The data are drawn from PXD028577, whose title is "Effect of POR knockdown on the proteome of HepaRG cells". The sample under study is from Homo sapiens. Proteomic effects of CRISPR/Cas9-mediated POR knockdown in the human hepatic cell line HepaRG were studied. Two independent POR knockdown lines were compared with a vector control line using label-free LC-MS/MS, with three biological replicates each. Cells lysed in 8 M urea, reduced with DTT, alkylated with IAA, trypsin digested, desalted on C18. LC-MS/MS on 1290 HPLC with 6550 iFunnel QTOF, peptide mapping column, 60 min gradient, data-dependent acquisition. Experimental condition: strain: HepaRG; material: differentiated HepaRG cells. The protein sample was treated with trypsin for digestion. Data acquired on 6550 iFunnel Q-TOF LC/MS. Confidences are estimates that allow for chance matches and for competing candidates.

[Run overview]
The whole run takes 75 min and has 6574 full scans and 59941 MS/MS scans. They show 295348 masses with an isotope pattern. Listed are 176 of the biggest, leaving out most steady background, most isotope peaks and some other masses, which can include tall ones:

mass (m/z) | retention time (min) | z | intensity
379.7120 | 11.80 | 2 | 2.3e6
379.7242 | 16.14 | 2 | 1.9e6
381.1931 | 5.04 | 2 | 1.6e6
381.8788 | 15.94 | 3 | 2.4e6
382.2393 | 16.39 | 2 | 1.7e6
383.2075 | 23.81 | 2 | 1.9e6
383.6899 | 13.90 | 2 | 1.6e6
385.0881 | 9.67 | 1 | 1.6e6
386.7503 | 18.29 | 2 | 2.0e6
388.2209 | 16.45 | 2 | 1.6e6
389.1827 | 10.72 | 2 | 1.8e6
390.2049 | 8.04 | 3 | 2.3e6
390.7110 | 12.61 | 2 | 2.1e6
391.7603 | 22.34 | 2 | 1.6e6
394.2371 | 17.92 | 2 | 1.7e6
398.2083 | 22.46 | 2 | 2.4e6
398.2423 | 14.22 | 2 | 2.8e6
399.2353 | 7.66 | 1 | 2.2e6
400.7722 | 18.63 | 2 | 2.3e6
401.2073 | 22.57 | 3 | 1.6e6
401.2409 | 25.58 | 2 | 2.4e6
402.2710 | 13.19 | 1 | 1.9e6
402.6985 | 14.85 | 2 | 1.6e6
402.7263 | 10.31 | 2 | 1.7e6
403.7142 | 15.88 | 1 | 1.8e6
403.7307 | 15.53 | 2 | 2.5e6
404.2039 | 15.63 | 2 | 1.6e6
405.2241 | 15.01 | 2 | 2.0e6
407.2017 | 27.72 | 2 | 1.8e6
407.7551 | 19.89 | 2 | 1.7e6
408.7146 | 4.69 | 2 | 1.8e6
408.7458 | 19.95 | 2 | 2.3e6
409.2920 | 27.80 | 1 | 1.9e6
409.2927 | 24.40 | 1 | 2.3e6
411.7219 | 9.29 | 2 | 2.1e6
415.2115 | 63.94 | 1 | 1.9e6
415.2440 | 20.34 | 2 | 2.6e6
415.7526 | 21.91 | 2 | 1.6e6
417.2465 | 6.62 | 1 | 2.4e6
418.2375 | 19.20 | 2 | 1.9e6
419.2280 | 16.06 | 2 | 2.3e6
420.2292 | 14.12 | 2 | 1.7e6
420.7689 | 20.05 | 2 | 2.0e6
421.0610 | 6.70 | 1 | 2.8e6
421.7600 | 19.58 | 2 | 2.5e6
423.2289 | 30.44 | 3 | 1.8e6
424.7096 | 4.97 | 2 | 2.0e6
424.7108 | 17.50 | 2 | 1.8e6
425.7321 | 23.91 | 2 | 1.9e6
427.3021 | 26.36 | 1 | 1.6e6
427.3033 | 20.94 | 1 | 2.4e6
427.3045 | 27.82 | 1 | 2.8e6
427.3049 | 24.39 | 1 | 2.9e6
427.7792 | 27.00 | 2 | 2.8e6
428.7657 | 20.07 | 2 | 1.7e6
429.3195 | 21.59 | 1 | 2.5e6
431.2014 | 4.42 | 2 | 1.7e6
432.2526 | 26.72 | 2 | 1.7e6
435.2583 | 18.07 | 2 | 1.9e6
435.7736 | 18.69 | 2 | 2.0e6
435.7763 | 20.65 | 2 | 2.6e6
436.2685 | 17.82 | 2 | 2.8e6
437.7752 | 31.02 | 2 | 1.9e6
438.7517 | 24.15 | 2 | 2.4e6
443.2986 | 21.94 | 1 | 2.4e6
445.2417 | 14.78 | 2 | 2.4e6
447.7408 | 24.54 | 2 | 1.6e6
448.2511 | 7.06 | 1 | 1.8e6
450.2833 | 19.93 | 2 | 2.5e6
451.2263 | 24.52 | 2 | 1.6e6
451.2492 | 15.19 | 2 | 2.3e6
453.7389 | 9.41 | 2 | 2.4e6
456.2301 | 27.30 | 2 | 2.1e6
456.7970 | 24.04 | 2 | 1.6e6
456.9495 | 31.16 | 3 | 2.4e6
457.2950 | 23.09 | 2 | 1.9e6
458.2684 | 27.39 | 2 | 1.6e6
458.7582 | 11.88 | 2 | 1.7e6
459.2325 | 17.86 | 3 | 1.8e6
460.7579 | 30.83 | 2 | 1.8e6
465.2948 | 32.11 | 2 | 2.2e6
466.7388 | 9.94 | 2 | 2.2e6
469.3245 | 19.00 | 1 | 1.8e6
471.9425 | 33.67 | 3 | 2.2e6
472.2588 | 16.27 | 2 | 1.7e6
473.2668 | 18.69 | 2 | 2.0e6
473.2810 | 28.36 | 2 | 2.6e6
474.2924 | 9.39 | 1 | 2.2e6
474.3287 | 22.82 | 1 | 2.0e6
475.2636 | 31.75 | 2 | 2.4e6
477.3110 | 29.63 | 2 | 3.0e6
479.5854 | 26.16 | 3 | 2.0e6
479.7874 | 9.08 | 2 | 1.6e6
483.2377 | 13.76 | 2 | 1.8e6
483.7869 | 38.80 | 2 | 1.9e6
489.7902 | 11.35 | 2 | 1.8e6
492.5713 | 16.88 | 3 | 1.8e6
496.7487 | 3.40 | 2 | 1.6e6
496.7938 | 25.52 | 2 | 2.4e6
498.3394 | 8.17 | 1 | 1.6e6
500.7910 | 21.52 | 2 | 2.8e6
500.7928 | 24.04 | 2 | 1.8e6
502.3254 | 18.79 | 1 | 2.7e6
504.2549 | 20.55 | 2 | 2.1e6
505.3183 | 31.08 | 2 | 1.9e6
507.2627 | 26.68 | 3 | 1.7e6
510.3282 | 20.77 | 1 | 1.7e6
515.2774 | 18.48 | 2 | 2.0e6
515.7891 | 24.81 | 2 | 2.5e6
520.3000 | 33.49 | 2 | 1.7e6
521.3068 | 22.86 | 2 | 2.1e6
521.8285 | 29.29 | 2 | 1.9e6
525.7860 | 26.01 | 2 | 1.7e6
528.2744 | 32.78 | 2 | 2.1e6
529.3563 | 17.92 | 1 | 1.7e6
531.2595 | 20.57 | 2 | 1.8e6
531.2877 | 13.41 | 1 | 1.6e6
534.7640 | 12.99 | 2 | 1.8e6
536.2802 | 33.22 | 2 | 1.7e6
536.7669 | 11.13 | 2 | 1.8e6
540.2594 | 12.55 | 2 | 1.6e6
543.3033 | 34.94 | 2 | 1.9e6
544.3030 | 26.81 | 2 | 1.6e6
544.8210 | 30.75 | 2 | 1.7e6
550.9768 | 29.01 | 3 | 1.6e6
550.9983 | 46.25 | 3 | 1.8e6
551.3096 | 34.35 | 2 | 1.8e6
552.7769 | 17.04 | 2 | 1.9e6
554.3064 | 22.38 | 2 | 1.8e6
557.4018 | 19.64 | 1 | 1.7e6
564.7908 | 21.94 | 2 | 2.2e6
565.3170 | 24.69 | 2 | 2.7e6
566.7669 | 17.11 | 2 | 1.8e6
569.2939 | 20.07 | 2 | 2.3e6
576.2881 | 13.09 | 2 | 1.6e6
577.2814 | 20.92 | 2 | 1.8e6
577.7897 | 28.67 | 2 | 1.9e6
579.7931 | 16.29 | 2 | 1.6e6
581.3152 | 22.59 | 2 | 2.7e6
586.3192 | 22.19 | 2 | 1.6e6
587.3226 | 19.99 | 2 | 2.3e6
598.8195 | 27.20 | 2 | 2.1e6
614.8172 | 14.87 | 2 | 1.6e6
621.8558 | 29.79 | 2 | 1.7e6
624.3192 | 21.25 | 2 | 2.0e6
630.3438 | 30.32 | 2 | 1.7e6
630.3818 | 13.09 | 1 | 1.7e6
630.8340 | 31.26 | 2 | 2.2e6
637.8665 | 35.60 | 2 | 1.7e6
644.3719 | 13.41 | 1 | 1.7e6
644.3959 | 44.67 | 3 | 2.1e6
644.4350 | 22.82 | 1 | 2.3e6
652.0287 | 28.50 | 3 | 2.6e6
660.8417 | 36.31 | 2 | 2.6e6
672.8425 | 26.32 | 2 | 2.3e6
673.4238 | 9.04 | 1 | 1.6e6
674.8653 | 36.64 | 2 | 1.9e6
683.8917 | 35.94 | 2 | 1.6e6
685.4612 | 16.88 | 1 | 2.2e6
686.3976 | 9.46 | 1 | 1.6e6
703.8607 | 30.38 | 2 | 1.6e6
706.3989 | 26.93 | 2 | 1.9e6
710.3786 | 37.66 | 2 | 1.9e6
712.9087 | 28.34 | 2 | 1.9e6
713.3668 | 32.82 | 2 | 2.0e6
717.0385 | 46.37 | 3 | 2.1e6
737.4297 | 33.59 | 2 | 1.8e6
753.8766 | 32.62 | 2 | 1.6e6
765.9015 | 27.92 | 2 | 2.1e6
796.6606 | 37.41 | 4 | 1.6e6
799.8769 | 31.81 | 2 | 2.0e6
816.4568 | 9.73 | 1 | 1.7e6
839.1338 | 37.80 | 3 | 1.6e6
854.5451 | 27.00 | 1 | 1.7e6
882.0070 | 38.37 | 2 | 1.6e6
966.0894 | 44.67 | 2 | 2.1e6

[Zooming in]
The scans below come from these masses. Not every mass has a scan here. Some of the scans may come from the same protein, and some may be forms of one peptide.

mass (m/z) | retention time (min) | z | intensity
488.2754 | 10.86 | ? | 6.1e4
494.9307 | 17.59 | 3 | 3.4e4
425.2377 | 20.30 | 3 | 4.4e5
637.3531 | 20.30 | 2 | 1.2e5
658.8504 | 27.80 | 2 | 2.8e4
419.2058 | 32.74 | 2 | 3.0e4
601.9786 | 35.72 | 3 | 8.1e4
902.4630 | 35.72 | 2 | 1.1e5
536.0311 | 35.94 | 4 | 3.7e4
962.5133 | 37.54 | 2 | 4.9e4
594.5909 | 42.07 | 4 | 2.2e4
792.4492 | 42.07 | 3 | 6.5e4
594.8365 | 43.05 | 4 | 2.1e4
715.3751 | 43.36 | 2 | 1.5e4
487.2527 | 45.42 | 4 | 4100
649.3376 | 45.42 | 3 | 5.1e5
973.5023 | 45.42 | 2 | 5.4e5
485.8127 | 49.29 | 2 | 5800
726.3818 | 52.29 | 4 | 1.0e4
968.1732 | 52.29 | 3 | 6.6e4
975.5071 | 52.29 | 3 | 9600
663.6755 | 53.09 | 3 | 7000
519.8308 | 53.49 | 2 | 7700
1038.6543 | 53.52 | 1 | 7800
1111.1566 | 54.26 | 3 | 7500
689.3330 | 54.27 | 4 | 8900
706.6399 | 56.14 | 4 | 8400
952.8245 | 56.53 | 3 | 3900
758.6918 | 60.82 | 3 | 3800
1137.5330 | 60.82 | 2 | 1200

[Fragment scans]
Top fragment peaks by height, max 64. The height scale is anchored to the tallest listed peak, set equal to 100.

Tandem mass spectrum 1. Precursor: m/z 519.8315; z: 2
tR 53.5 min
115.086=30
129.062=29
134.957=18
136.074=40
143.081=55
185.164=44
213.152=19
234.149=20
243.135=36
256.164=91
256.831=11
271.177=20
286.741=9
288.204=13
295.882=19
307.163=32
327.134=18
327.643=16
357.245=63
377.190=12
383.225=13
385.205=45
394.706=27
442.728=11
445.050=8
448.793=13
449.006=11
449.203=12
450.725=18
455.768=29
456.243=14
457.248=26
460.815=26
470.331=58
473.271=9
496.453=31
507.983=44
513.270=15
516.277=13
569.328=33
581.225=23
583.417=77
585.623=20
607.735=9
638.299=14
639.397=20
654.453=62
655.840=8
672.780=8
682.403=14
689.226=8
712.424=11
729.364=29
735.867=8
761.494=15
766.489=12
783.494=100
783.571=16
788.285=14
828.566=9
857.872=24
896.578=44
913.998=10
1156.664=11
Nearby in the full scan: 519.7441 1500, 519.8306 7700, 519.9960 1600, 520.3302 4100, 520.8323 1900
Annotated peaks:
115.086: a1
143.081: b1
243.135: internal-LE
256.164: b2
357.245: y3
385.205: b3
448.793: y8^2
456.243: b4
470.331: y4
569.328: b5
583.417: y5
654.453: y6
682.403: b6
783.494: y7
896.578: y8
Top candidate: [Carbamyl]-VLEALLPLK 90%
Protein: Fatty acid synthase (FASN, P49327)

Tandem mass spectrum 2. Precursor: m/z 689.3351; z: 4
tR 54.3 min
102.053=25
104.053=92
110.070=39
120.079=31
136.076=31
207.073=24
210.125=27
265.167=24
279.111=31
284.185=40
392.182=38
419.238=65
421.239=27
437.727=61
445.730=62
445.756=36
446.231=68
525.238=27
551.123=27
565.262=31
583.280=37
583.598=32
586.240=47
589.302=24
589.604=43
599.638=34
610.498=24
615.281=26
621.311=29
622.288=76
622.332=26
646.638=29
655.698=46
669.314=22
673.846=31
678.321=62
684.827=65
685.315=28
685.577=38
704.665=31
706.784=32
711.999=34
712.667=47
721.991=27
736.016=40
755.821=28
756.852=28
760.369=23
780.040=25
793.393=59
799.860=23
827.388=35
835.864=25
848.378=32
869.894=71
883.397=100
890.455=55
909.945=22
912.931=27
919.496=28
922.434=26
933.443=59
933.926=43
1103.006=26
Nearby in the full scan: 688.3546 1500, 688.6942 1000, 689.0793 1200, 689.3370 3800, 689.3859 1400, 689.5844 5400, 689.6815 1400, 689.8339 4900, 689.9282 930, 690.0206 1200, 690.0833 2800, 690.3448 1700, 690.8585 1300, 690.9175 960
Annotated peaks:
104.053: immonium M
110.070: immonium H
120.079: immonium F
210.125: y3^2
419.238: y3
445.730: y8^2
446.231: y8^2 iso1
621.311: y5
684.827: precursor-H2O^4
755.821: b13^2
793.393: y7
869.894: y16-NH3^2
883.397: b16^2
890.455: y8
912.931: y17-H2O^2
1103.006: b21^2
Top candidate: HSQDLAFLSMLNDIAAVPATAMPFR with a potassium ion in place of a proton (+37.956 Da) (unlocalised) 40%
Protein: Fatty acid synthase (FASN, P49327), if the peptide is right

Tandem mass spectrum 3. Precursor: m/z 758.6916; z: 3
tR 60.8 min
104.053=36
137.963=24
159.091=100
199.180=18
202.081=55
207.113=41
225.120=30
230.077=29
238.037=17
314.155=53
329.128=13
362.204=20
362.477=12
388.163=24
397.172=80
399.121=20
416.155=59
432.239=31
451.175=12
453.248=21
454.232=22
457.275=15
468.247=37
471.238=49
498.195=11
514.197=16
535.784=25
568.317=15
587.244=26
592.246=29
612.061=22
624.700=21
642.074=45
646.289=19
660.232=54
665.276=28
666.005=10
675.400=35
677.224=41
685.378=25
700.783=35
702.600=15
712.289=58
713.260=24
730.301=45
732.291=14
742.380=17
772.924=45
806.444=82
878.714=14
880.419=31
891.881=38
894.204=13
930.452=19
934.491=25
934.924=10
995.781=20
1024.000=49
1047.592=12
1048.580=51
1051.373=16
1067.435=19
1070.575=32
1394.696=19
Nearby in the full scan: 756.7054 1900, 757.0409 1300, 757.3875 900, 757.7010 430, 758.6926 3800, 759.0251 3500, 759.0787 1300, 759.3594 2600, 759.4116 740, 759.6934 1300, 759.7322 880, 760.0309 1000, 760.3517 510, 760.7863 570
Annotated peaks:
104.053: immonium M
159.091: immonium W
202.081: a2
230.077: b2
362.204: y4
388.163: a3
416.155: b3
457.275: y5-H2O
498.195: b4-NH3
675.400: y7
732.291: b6-NH3
806.444: y8
880.419: y16^2
934.491: y9
1047.592: y10
1394.696: y13
Top candidate: DNWVSFMDTMLQMSILGSAK 90%
Protein: Fatty acid synthase (FASN, P49327)

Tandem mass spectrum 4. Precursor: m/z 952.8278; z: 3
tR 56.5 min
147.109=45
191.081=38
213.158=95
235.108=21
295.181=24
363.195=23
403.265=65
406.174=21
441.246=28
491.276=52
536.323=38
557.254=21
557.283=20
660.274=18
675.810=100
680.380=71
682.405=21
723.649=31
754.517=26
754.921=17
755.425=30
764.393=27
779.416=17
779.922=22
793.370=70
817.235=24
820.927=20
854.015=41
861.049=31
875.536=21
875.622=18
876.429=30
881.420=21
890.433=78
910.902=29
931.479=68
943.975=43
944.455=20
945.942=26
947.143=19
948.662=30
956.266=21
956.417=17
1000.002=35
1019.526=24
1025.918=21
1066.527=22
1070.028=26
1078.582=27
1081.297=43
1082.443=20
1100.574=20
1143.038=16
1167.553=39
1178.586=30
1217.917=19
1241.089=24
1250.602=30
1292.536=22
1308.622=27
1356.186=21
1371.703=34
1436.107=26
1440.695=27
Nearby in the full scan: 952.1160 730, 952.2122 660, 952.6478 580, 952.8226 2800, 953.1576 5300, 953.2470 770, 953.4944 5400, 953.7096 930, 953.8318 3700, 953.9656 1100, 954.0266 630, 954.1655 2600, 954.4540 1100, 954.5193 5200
Annotated peaks:
147.109: y1
213.158: b2
491.276: y9^2
680.380: y13^2
947.143: precursor-NH3^3
1000.002: y18^2
1078.582: y10
Top candidate: IVAFADAAVEPIDFPIAPVYAASMVLK plus a potassium ion in place of a proton (+37.956 Da), site not determined 40%
Protein: Acetyl-CoA acetyltransferase, mitochondrial (ACAT1, P24752), if the peptide is right

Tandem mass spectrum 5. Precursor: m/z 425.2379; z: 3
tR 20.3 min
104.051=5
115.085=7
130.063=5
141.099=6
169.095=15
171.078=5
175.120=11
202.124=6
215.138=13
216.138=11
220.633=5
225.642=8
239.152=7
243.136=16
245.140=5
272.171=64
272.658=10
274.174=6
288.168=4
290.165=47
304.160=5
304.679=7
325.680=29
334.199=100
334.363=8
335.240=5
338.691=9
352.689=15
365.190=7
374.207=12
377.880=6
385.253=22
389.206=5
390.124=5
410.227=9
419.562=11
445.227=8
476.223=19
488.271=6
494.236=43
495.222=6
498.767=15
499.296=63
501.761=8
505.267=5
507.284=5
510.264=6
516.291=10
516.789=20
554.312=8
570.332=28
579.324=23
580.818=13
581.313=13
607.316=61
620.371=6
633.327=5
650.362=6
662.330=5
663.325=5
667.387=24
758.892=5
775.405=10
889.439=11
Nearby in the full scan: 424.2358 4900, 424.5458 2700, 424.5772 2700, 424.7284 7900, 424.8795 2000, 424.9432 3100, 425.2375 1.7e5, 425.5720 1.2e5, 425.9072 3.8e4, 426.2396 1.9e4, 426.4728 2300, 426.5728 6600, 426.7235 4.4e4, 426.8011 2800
Annotated peaks:
169.095: internal-PA
175.120: y1
215.138: a2
243.136: b2
272.171: y2
304.160: b6^2
325.680: y6-NH3^2
334.199: y6^2
352.689: b7^2
365.190: internal-GHGL
385.253: y3
419.562: precursor-NH3^3
445.227: b9^2
476.223: b5-H2O
494.236: b5
499.296: y4
516.291: y10^2
570.332: y5
579.324: a6
580.818: y11^2
607.316: b6
650.362: y6-NH3
667.387: y6
775.405: b8
889.439: b9
Top candidate: LEGHGLPANLPR 99%
Protein: EH domain-containing protein 2 (EHD2, Q9NZN4)

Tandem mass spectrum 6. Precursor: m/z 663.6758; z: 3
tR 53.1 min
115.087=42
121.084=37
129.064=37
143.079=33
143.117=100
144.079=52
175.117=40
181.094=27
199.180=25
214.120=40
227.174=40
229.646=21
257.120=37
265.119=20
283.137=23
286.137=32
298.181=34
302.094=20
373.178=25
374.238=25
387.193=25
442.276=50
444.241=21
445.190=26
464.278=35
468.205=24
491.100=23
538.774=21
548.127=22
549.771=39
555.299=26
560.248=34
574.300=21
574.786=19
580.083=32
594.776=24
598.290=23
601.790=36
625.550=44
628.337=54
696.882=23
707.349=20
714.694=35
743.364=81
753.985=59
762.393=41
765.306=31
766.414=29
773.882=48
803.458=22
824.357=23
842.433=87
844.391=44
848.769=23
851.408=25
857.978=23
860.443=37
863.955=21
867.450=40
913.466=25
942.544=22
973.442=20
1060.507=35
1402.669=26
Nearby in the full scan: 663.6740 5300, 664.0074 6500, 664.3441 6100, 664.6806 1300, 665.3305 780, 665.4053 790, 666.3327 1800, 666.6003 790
Annotated peaks:
115.087: a1
143.079: b1
175.117: y1
257.120: b2
286.137: internal-AVD
302.094: internal-DGE
442.276: y4
628.337: y6
743.364: y7
842.433: y8
913.466: y9
Top candidate: [Carbamyl]-VNPTVFFDIAVDGEPLGR 30%
Protein: Peptidyl-prolyl cis-trans isomerase A (PPIA, P62937), if the peptide is right

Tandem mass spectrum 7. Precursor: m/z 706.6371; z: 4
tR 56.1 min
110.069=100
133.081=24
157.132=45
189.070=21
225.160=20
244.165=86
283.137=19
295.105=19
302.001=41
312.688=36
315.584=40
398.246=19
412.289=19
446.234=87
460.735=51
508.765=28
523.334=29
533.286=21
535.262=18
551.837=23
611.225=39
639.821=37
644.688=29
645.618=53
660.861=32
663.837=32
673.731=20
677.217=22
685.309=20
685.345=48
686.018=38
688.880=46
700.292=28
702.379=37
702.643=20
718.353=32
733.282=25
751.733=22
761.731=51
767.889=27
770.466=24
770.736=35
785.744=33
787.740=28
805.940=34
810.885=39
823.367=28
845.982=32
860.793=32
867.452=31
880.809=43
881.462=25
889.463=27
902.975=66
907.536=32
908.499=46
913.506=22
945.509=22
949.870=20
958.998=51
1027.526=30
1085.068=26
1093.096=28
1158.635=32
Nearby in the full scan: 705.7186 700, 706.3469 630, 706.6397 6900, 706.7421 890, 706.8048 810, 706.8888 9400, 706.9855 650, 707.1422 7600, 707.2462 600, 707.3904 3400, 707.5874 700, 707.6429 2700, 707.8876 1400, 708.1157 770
Annotated peaks: no ion series assigned
Top candidate: unidentified

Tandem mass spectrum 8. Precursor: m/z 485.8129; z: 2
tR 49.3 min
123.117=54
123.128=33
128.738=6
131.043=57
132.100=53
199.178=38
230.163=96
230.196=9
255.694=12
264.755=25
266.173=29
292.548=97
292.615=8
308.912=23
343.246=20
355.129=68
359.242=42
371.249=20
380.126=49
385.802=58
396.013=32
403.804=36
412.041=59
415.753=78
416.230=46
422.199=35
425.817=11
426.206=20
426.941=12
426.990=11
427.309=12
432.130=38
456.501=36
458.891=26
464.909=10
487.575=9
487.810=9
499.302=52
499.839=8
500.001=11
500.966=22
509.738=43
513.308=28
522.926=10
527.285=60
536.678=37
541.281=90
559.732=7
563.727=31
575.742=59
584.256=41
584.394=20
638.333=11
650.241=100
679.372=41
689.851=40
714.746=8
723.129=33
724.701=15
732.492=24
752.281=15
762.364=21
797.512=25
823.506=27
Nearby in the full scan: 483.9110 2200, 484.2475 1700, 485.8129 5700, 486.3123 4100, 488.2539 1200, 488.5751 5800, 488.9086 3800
Annotated peaks: no ion series assigned
Top candidate: no reliable match

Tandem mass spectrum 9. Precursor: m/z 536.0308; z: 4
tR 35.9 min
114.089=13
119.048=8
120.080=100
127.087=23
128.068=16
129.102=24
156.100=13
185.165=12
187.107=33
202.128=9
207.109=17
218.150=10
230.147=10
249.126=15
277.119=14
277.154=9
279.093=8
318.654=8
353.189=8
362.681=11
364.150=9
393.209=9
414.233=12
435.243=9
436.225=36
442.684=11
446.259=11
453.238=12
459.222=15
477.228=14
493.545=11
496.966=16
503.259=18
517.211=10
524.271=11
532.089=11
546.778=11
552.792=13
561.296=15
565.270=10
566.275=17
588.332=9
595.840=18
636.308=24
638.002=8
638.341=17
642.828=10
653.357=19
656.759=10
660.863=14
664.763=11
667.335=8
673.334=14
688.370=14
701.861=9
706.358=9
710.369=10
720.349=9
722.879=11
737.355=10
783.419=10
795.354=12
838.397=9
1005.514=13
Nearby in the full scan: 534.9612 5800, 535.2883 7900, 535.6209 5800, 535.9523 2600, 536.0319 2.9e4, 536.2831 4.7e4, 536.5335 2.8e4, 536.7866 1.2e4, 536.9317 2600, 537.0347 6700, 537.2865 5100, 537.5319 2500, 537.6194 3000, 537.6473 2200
Annotated peaks:
120.080: immonium F
187.107: b2
318.654: y5^2
364.150: internal-SFE
414.233: internal-ADKV
436.225: y3
503.259: y8^2
552.792: y9^2
565.270: y4
636.308: y5
737.355: y6
1005.514: y8
Top candidate: VSFELFADKVPK[Carbamyl]TAENFR 40%
Protein: Peptidyl-prolyl cis-trans isomerase A (PPIA, P62937), if the peptide is right

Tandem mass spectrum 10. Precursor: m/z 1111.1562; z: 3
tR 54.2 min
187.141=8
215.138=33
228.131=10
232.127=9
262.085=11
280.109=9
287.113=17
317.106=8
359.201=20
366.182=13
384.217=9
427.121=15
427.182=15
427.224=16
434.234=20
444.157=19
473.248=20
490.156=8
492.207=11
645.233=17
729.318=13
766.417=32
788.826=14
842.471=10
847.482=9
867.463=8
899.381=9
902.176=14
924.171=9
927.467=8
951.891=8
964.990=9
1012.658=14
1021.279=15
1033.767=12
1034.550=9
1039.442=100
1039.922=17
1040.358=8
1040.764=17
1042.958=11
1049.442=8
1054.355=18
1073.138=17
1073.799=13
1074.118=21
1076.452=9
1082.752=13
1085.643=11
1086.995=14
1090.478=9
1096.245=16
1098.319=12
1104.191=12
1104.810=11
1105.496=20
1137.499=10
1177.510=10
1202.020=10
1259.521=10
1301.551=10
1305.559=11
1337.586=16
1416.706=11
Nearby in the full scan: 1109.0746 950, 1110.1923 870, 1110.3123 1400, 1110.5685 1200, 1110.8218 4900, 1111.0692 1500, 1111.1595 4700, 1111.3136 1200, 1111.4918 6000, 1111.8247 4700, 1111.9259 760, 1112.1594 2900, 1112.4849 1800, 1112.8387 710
Annotated peaks:
187.141: a2
215.138: b2
729.318: b7
1039.442: y26^3
1049.442: y8
1104.810: precursor-H2O^3
1177.510: y9
1301.551: y21^2
1305.559: y10
Top candidate: LTPGC[Carbamidomethyl]EAEAETEAIC[Carbamidomethyl]FFVQQFTDMEHNR as its M+1 isotope 45%
Protein: Fatty acid synthase (FASN, P49327), if the peptide is right

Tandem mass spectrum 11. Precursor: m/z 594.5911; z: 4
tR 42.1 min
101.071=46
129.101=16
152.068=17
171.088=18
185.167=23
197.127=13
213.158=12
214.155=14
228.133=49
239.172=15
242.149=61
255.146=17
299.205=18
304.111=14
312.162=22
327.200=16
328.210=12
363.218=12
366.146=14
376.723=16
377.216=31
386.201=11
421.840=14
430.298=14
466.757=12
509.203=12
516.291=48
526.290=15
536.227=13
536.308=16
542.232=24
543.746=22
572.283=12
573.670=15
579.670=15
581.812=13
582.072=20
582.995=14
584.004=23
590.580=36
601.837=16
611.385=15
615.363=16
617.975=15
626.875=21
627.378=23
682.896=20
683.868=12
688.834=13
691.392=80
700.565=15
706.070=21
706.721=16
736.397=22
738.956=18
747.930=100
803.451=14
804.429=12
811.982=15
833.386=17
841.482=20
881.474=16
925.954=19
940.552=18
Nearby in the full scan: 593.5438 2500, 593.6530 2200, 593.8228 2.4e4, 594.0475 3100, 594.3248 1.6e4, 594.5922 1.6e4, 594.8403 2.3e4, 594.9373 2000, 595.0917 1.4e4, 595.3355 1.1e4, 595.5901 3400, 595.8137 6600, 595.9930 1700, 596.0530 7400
Annotated peaks:
101.071: immonium Q
129.101: y1-H2O
214.155: a2
242.149: b2
526.290: b5
626.875: y11^2
627.378: y11^2 iso1
691.392: y12^2
736.397: b7-NH3
747.930: y13^2
803.451: y14-NH3^2
841.482: y7
881.474: b8
940.552: y8
Top candidate: LQLNGNLQLELAQVLAQERPK 90%
Protein: Fatty acid synthase (FASN, P49327)

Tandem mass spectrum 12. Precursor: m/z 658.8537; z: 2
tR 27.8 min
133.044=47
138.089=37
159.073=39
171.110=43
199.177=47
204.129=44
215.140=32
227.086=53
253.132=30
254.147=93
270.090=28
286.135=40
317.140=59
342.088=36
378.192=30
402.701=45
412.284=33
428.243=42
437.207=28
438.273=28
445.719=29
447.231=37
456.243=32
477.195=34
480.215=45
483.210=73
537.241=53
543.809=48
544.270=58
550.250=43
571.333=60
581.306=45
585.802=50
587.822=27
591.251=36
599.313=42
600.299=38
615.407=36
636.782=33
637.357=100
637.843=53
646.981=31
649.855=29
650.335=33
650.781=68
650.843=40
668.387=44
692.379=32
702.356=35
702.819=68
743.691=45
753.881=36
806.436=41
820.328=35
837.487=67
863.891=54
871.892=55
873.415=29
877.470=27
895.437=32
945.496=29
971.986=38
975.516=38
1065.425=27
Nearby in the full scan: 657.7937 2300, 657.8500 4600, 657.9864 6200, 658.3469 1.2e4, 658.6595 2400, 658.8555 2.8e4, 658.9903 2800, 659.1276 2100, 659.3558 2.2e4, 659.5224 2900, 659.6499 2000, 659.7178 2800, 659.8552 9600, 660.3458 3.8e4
Annotated peaks: no ion series assigned
Top candidate: no peptide assigned

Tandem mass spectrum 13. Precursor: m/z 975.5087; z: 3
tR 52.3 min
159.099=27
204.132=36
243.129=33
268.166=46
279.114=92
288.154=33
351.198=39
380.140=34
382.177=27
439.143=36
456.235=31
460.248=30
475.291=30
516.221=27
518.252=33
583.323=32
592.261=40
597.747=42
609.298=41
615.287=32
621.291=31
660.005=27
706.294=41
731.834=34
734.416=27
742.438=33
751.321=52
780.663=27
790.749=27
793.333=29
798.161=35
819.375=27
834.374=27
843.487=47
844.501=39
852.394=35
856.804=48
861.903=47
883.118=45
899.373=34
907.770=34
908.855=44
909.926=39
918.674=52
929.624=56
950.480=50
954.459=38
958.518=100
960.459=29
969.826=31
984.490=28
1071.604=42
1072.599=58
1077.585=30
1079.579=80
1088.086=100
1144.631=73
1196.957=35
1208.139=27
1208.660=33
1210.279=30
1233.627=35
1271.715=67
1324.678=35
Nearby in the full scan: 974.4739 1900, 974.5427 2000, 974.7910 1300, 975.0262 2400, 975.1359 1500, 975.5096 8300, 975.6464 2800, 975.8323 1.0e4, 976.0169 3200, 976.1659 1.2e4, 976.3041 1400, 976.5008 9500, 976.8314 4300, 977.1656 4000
Annotated peaks:
279.114: b2
288.154: internal-SIS
439.143: b3
475.291: y5
742.438: y8
751.321: b6
843.487: y9
958.518: y10
969.826: precursor-NH3^3
1071.604: y11
1208.139: y23^2
1271.715: y13
Top candidate: FMC[Carbamidomethyl]AQLPNQVLESISIIDTPGILSGAK with a sodium ion in place of a proton (+21.982 Da) (unlocalised) 40%
Protein: EH domain-containing protein 2 (EHD2, Q9NZN4), if the peptide is right

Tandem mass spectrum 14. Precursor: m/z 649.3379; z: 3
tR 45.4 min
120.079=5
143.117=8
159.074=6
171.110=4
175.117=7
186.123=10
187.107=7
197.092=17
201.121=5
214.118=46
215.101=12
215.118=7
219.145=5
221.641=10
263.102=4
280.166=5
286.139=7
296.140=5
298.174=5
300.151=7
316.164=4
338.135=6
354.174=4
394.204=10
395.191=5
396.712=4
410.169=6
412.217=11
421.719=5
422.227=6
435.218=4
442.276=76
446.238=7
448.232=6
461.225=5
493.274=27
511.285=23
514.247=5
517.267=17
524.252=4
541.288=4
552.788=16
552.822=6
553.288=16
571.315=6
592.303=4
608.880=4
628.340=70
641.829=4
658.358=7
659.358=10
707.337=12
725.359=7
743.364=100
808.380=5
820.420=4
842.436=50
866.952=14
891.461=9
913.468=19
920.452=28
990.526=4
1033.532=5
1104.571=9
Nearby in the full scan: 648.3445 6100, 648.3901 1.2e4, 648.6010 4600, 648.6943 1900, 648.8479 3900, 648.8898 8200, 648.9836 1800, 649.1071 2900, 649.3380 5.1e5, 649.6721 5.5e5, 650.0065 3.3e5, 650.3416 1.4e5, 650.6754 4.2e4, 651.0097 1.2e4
Annotated peaks:
120.079: immonium F
175.117: y1
186.123: a2
187.107: internal-VD-CO
197.092: b2-NH3
201.121: internal-TV
214.118: b2
215.101: internal-VD
221.641: y4^2
263.102: internal-FD
280.166: internal-PTV-H2O
286.139: internal-AVD
298.174: internal-PTV
394.204: b4-H2O
395.191: b4-NH3
410.169: internal-FFD
412.217: b4
421.719: y8^2
442.276: y4
448.232: y9-H2O^2
493.274: b5-H2O
511.285: b5
571.315: y5
628.340: y6
658.358: b6
707.337: internal-PTVFFD
725.359: y7-H2O
743.364: y7
842.436: y8
866.952: y16^2
913.468: y9
920.452: b8
1033.532: b9
1104.571: b10
Top candidate: VNPTVFFDIAVDGEPLGR 99%
Protein: Peptidyl-prolyl cis-trans isomerase A (PPIA, P62937)

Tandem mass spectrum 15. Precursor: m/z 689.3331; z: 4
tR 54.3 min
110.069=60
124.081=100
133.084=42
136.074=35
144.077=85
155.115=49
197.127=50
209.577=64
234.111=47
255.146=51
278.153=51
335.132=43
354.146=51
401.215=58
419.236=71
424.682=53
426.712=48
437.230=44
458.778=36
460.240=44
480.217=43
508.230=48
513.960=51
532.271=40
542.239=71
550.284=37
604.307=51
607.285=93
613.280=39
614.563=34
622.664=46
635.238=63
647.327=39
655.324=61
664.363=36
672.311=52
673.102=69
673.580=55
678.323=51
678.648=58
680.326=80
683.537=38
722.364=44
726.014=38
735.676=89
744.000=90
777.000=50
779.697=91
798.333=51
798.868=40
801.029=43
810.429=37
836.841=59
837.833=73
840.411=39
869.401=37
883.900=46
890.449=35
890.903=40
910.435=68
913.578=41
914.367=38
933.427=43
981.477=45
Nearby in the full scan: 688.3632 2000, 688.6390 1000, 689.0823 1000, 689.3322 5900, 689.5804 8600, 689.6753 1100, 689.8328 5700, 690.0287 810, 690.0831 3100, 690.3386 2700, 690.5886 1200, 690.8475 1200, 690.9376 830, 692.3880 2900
Annotated peaks:
110.069: immonium H
419.236: y3
532.271: y4-H2O
550.284: y4
722.364: y6
869.401: y16-H2O^2
890.449: y8
981.477: b18^2
Top candidate: HSQDLAFLSMLNDIAAVPATAMPFR, carrying a potassium ion in place of a proton (+37.956 Da) at an undetermined site 40%
Protein: Fatty acid synthase (FASN, P49327), if the peptide is right

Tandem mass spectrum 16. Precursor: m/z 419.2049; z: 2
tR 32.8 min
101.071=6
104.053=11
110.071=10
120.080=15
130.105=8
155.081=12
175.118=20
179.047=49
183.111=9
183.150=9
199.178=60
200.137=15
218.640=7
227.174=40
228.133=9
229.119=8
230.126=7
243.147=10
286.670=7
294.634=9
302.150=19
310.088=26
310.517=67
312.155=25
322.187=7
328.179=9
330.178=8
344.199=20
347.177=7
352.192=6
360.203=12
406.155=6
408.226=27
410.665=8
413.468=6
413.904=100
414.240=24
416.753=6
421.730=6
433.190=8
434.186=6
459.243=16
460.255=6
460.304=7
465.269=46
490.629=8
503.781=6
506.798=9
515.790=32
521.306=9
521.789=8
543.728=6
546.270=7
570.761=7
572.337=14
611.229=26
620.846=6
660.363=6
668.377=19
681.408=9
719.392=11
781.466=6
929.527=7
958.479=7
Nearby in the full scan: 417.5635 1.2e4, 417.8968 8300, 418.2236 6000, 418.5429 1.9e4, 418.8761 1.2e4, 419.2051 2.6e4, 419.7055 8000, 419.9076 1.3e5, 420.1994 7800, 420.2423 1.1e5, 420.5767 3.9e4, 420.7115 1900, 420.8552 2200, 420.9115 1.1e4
Annotated peaks:
104.053: immonium M
120.080: immonium F
179.047: y1
199.178: a2
227.174: b2
302.150: internal-PGF
310.088: y2
433.190: internal-PGFM
611.229: y5
Top candidate: IIPGFMC[Carbamidomethyl] 85%
Protein: Peptidyl-prolyl cis-trans isomerase A (PPIA, P62937) (or a close relative)

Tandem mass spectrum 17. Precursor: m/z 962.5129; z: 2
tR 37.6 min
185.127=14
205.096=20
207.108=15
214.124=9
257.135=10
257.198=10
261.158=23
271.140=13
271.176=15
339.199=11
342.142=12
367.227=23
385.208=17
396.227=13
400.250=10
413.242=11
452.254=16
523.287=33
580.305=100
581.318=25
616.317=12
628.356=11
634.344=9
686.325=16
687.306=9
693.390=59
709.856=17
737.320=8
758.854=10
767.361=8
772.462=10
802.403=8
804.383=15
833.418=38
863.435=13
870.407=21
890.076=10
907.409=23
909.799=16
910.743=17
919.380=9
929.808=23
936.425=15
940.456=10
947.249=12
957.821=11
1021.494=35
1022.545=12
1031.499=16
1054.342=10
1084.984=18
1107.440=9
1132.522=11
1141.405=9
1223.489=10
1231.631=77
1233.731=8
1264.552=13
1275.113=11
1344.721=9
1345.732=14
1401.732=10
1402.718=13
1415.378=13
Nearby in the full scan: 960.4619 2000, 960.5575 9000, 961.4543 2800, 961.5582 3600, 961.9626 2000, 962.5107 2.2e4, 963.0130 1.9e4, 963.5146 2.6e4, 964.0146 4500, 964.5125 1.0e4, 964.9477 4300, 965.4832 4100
Annotated peaks:
261.158: y2
339.199: internal-AGLP
452.254: b5
523.287: b6
580.305: b7
616.317: y11^2
687.306: internal-PC[Carbamidomethyl]TTIN
693.390: b8
833.418: y7
1021.494: y9
1231.631: y11
1344.721: y12
1345.732: y12 iso1
1401.732: y13
Top candidate: [Gln->pyro-Glu]-QAVLGAGLPISTPC[Carbamidomethyl]TTINK 90%
Protein: Acetyl-CoA acetyltransferase, mitochondrial (ACAT1, P24752)

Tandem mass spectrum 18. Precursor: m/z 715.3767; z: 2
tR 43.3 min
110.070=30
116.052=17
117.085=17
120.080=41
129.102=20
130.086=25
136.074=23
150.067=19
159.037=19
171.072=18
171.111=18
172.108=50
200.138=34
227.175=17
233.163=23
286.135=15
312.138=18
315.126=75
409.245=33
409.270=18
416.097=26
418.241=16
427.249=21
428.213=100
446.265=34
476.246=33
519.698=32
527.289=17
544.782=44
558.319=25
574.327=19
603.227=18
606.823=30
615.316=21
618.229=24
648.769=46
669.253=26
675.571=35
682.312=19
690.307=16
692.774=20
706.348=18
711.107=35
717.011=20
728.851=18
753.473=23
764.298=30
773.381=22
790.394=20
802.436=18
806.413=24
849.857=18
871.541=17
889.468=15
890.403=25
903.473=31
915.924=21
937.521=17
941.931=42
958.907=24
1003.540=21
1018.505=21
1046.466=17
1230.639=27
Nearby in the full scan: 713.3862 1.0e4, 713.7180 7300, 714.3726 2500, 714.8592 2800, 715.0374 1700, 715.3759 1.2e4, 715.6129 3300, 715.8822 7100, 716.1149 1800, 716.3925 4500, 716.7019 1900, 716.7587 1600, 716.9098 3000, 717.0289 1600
Annotated peaks:
129.102: y1-H2O
130.086: y1-NH3
172.108: a2
315.126: b3
428.213: b4
527.289: b5
558.319: y10^2
606.823: y11-H2O^2
773.381: y7-NH3
790.394: y7
903.473: y8
1230.639: y11
Top candidate: [Carbamyl]-GVDLVLNSLAEEK 30%
Protein: Fatty acid synthase (FASN, P49327), if the peptide is right

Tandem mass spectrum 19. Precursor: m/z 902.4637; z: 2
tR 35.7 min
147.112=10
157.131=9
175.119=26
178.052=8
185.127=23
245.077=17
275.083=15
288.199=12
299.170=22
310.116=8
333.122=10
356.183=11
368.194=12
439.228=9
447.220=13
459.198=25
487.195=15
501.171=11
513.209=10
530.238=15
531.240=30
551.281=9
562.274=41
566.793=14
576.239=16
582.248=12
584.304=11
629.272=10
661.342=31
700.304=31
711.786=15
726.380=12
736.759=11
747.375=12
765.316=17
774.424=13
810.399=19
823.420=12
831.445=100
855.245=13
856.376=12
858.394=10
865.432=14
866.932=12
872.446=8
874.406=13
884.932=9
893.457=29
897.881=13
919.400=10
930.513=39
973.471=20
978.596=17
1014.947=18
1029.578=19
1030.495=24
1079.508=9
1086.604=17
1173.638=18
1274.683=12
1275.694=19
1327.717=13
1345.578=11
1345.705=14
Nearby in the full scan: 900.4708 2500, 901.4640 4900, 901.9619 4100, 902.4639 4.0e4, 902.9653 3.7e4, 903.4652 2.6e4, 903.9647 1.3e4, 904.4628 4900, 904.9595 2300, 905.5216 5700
Annotated peaks:
157.131: a2
175.119: y1
185.127: b2
288.199: y2
299.170: b3
333.122: internal-C[Carbamidomethyl]AT
459.198: b4
513.209: b5-NH3
530.238: b5
562.274: y4
661.342: y5
700.304: b7-H2O
774.424: y6
810.399: y15^2
831.445: y7
866.932: y16^2
874.406: b9
893.457: precursor-H2O^2
930.513: y8
973.471: b10
1029.578: y9
1030.495: b11
1086.604: y10
1173.638: y11
1274.683: y12
1327.717: y13-H2O
1345.705: y13
Top candidate: AINC[Carbamidomethyl]ATSGVVGLVNC[Carbamidomethyl]LR 99%
Protein: Fatty acid synthase (FASN, P49327)

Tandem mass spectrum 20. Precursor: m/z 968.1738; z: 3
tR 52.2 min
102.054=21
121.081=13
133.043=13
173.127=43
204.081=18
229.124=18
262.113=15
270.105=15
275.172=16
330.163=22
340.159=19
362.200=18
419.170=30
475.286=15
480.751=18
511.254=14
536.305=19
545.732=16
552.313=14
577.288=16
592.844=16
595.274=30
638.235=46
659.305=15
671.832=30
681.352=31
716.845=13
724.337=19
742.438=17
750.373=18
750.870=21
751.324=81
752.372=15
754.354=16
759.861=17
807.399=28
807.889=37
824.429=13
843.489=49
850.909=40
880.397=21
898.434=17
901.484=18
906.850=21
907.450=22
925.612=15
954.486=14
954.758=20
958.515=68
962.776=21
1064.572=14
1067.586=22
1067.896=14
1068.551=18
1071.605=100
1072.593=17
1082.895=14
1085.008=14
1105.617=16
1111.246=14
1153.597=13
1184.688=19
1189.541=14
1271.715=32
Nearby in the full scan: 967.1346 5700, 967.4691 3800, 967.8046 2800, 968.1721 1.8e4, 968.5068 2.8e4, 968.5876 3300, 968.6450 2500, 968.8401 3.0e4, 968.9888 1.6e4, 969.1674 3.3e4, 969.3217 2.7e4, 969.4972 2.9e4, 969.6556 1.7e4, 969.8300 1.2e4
Annotated peaks:
102.054: immonium E
133.043: immonium C(cam)
275.172: y3
330.163: internal-LES
340.159: internal-PNQ
362.200: y4
475.286: y5
536.305: y11^2
552.313: internal-PNQVL
592.844: y12^2
638.235: b5
681.352: internal-PNQVLE
742.438: y8
751.324: b6
843.489: y9
958.515: y10
1067.586: y21-H2O^2
1071.605: y11
1184.688: y12
1189.541: b10
1271.715: y13
Top candidate: FMC[Carbamidomethyl]AQLPNQVLESISIIDTPGILSGAK 90%
Protein: EH domain-containing protein 2 (EHD2, Q9NZN4)

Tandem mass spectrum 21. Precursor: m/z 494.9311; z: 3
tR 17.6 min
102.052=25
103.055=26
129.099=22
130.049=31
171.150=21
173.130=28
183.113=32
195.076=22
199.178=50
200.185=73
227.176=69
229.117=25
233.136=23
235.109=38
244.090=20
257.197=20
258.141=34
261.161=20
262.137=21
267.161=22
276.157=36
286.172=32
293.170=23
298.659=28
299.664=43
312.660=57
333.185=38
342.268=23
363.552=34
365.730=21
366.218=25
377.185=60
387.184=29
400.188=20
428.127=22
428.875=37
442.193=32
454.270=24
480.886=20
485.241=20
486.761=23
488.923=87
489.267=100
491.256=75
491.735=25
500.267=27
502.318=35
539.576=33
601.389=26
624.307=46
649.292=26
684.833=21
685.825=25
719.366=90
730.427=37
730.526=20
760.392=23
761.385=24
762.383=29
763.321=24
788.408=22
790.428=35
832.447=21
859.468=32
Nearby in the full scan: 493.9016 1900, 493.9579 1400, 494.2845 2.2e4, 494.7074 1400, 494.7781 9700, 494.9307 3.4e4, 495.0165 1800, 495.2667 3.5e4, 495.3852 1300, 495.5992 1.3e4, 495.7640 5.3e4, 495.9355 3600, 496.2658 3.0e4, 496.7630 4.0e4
Annotated peaks:
258.141: y2-H2O
276.157: y2
312.660: b6^2
377.185: b7^2
488.923: precursor-H2O^3
502.318: y4
601.389: y5
624.307: b6
730.427: y6
859.468: y7
Top candidate: KHTDAAEEVLLEK 60%
Protein: 3-hydroxyisobutyryl-CoA hydrolase, mitochondrial (HIBCH, Q6NVY1), if the peptide is right

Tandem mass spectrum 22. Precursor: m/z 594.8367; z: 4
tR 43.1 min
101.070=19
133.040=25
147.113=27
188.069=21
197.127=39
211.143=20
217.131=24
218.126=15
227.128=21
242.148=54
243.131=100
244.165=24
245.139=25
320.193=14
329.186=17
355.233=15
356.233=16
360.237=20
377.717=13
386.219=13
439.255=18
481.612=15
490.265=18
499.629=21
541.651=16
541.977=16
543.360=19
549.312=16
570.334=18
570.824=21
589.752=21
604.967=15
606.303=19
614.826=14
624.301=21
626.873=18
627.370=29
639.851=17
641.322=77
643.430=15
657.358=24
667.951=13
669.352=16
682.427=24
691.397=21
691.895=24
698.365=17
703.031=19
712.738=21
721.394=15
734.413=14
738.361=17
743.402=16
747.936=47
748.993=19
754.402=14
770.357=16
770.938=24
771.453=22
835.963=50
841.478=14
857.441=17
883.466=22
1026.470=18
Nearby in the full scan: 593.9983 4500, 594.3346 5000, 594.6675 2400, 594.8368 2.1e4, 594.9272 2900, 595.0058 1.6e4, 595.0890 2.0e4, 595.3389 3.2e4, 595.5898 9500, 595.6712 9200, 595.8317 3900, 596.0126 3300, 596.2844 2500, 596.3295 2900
Relative to scan 11, this peptide measures about 0.98 Da heavier. Shared peaks include scan 11's b2, y7, y11^2, y12^2 and y13^2.
Annotated peaks:
101.070: immonium Q
147.113: y1
242.148: b2
244.165: y2
329.186: y5^2
355.233: b3
541.651: y14^3
570.334: y10^2
624.301: b6-NH3
626.873: y11^2
641.322: b6
657.358: y5
691.397: y12^2
691.895: y12^2 iso1
747.936: y13^2
754.402: b7
841.478: y7
Top candidate: LQLN[Deamidated]GNLQLELAQVLAQERPK 75%; else LQLNGN[Deamidated]LQLELAQVLAQERPK 20%
Same sequence; the site is what is uncertain.
Protein: Fatty acid synthase (FASN, P49327)

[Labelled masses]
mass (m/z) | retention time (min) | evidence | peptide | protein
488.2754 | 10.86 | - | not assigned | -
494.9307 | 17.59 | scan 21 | KHTDAAEEVLLEK (uncertain) | HIBCH, if the peptide is right
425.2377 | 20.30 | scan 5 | LEGHGLPANLPR | EHD2
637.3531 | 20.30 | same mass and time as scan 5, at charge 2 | LEGHGLPANLPR | EHD2
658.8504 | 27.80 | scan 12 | not assigned | -
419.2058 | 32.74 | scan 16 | IIPGFMC[Carbamidomethyl] | PPIA (or a close relative)
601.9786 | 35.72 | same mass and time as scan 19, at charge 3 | AINC[Carbamidomethyl]ATSGVVGLVNC[Carbamidomethyl]LR | FASN
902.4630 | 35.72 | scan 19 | AINC[Carbamidomethyl]ATSGVVGLVNC[Carbamidomethyl]LR | FASN
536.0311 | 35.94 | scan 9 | VSFELFADKVPK[Carbamyl]TAENFR (only a guess) | PPIA, if the peptide is right
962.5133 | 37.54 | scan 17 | [Gln->pyro-Glu]-QAVLGAGLPISTPC[Carbamidomethyl]TTINK | ACAT1
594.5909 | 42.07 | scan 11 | LQLNGNLQLELAQVLAQERPK | FASN
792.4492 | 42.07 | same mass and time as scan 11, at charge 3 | LQLNGNLQLELAQVLAQERPK | FASN
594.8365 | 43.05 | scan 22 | LQLN[Deamidated]GNLQLELAQVLAQERPK (site uncertain) | FASN
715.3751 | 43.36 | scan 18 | [Carbamyl]-GVDLVLNSLAEEK (only a guess) | FASN, if the peptide is right
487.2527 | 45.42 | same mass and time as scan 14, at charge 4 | VNPTVFFDIAVDGEPLGR | PPIA
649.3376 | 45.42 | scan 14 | VNPTVFFDIAVDGEPLGR | PPIA
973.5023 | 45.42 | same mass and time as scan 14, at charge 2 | VNPTVFFDIAVDGEPLGR | PPIA
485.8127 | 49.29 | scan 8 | not assigned | -
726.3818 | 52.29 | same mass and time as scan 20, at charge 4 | FMC[Carbamidomethyl]AQLPNQVLESISIIDTPGILSGAK | EHD2
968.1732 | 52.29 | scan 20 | FMC[Carbamidomethyl]AQLPNQVLESISIIDTPGILSGAK | EHD2
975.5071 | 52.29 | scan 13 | FMC[Carbamidomethyl]AQLPNQVLESISIIDTPGILSGAK, carrying a sodium ion in place of a proton (+21.982 Da) at an undetermined site (only a guess) | EHD2, if the peptide is right
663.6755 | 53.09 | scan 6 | [Carbamyl]-VNPTVFFDIAVDGEPLGR (only a guess) | PPIA, if the peptide is right
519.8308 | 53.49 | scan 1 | [Carbamyl]-VLEALLPLK | FASN
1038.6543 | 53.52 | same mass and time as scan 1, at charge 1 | [Carbamyl]-VLEALLPLK | FASN
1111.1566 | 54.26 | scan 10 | LTPGC[Carbamidomethyl]EAEAETEAIC[Carbamidomethyl]FFVQQFTDMEHNR as its M+1 isotope (only a guess) | FASN, if the peptide is right
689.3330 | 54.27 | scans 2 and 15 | HSQDLAFLSMLNDIAAVPATAMPFR plus a potassium ion in place of a proton (+37.956 Da), site not determined (only a guess) | FASN, if the peptide is right
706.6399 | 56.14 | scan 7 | not assigned | -
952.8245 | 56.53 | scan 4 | IVAFADAAVEPIDFPIAPVYAASMVLK with a potassium ion in place of a proton (+37.956 Da); the site is not settled (only a guess) | ACAT1, if the peptide is right
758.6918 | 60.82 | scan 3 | DNWVSFMDTMLQMSILGSAK | FASN
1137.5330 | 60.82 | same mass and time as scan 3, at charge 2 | DNWVSFMDTMLQMSILGSAK | FASN

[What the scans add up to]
- Scans 1, 3, 11, 19 and 22: 4 peptides of Fatty acid synthase (FASN, P49327). These scans cover residues 1024-1043, 1188-1208, 1445-1461 and 2383-2391 of its 2511 residues. Scans 2, 10, 15 and 18 may belong here too.
- Scans 5 and 20: 2 peptides of EH domain-containing protein 2 (EHD2, Q9NZN4). These scans cover residues 136-162 and 517-528 of its 543 residues. Scan 13 may belong here too.
- Scans 14 and 16: 2 peptides of Peptidyl-prolyl cis-trans isomerase A (PPIA, P62937). These scans cover residues 2-19 and 56-62 of its 165 residues. 1 of the peptides could also come from a close relative. Scans 6 and 9 may belong here too.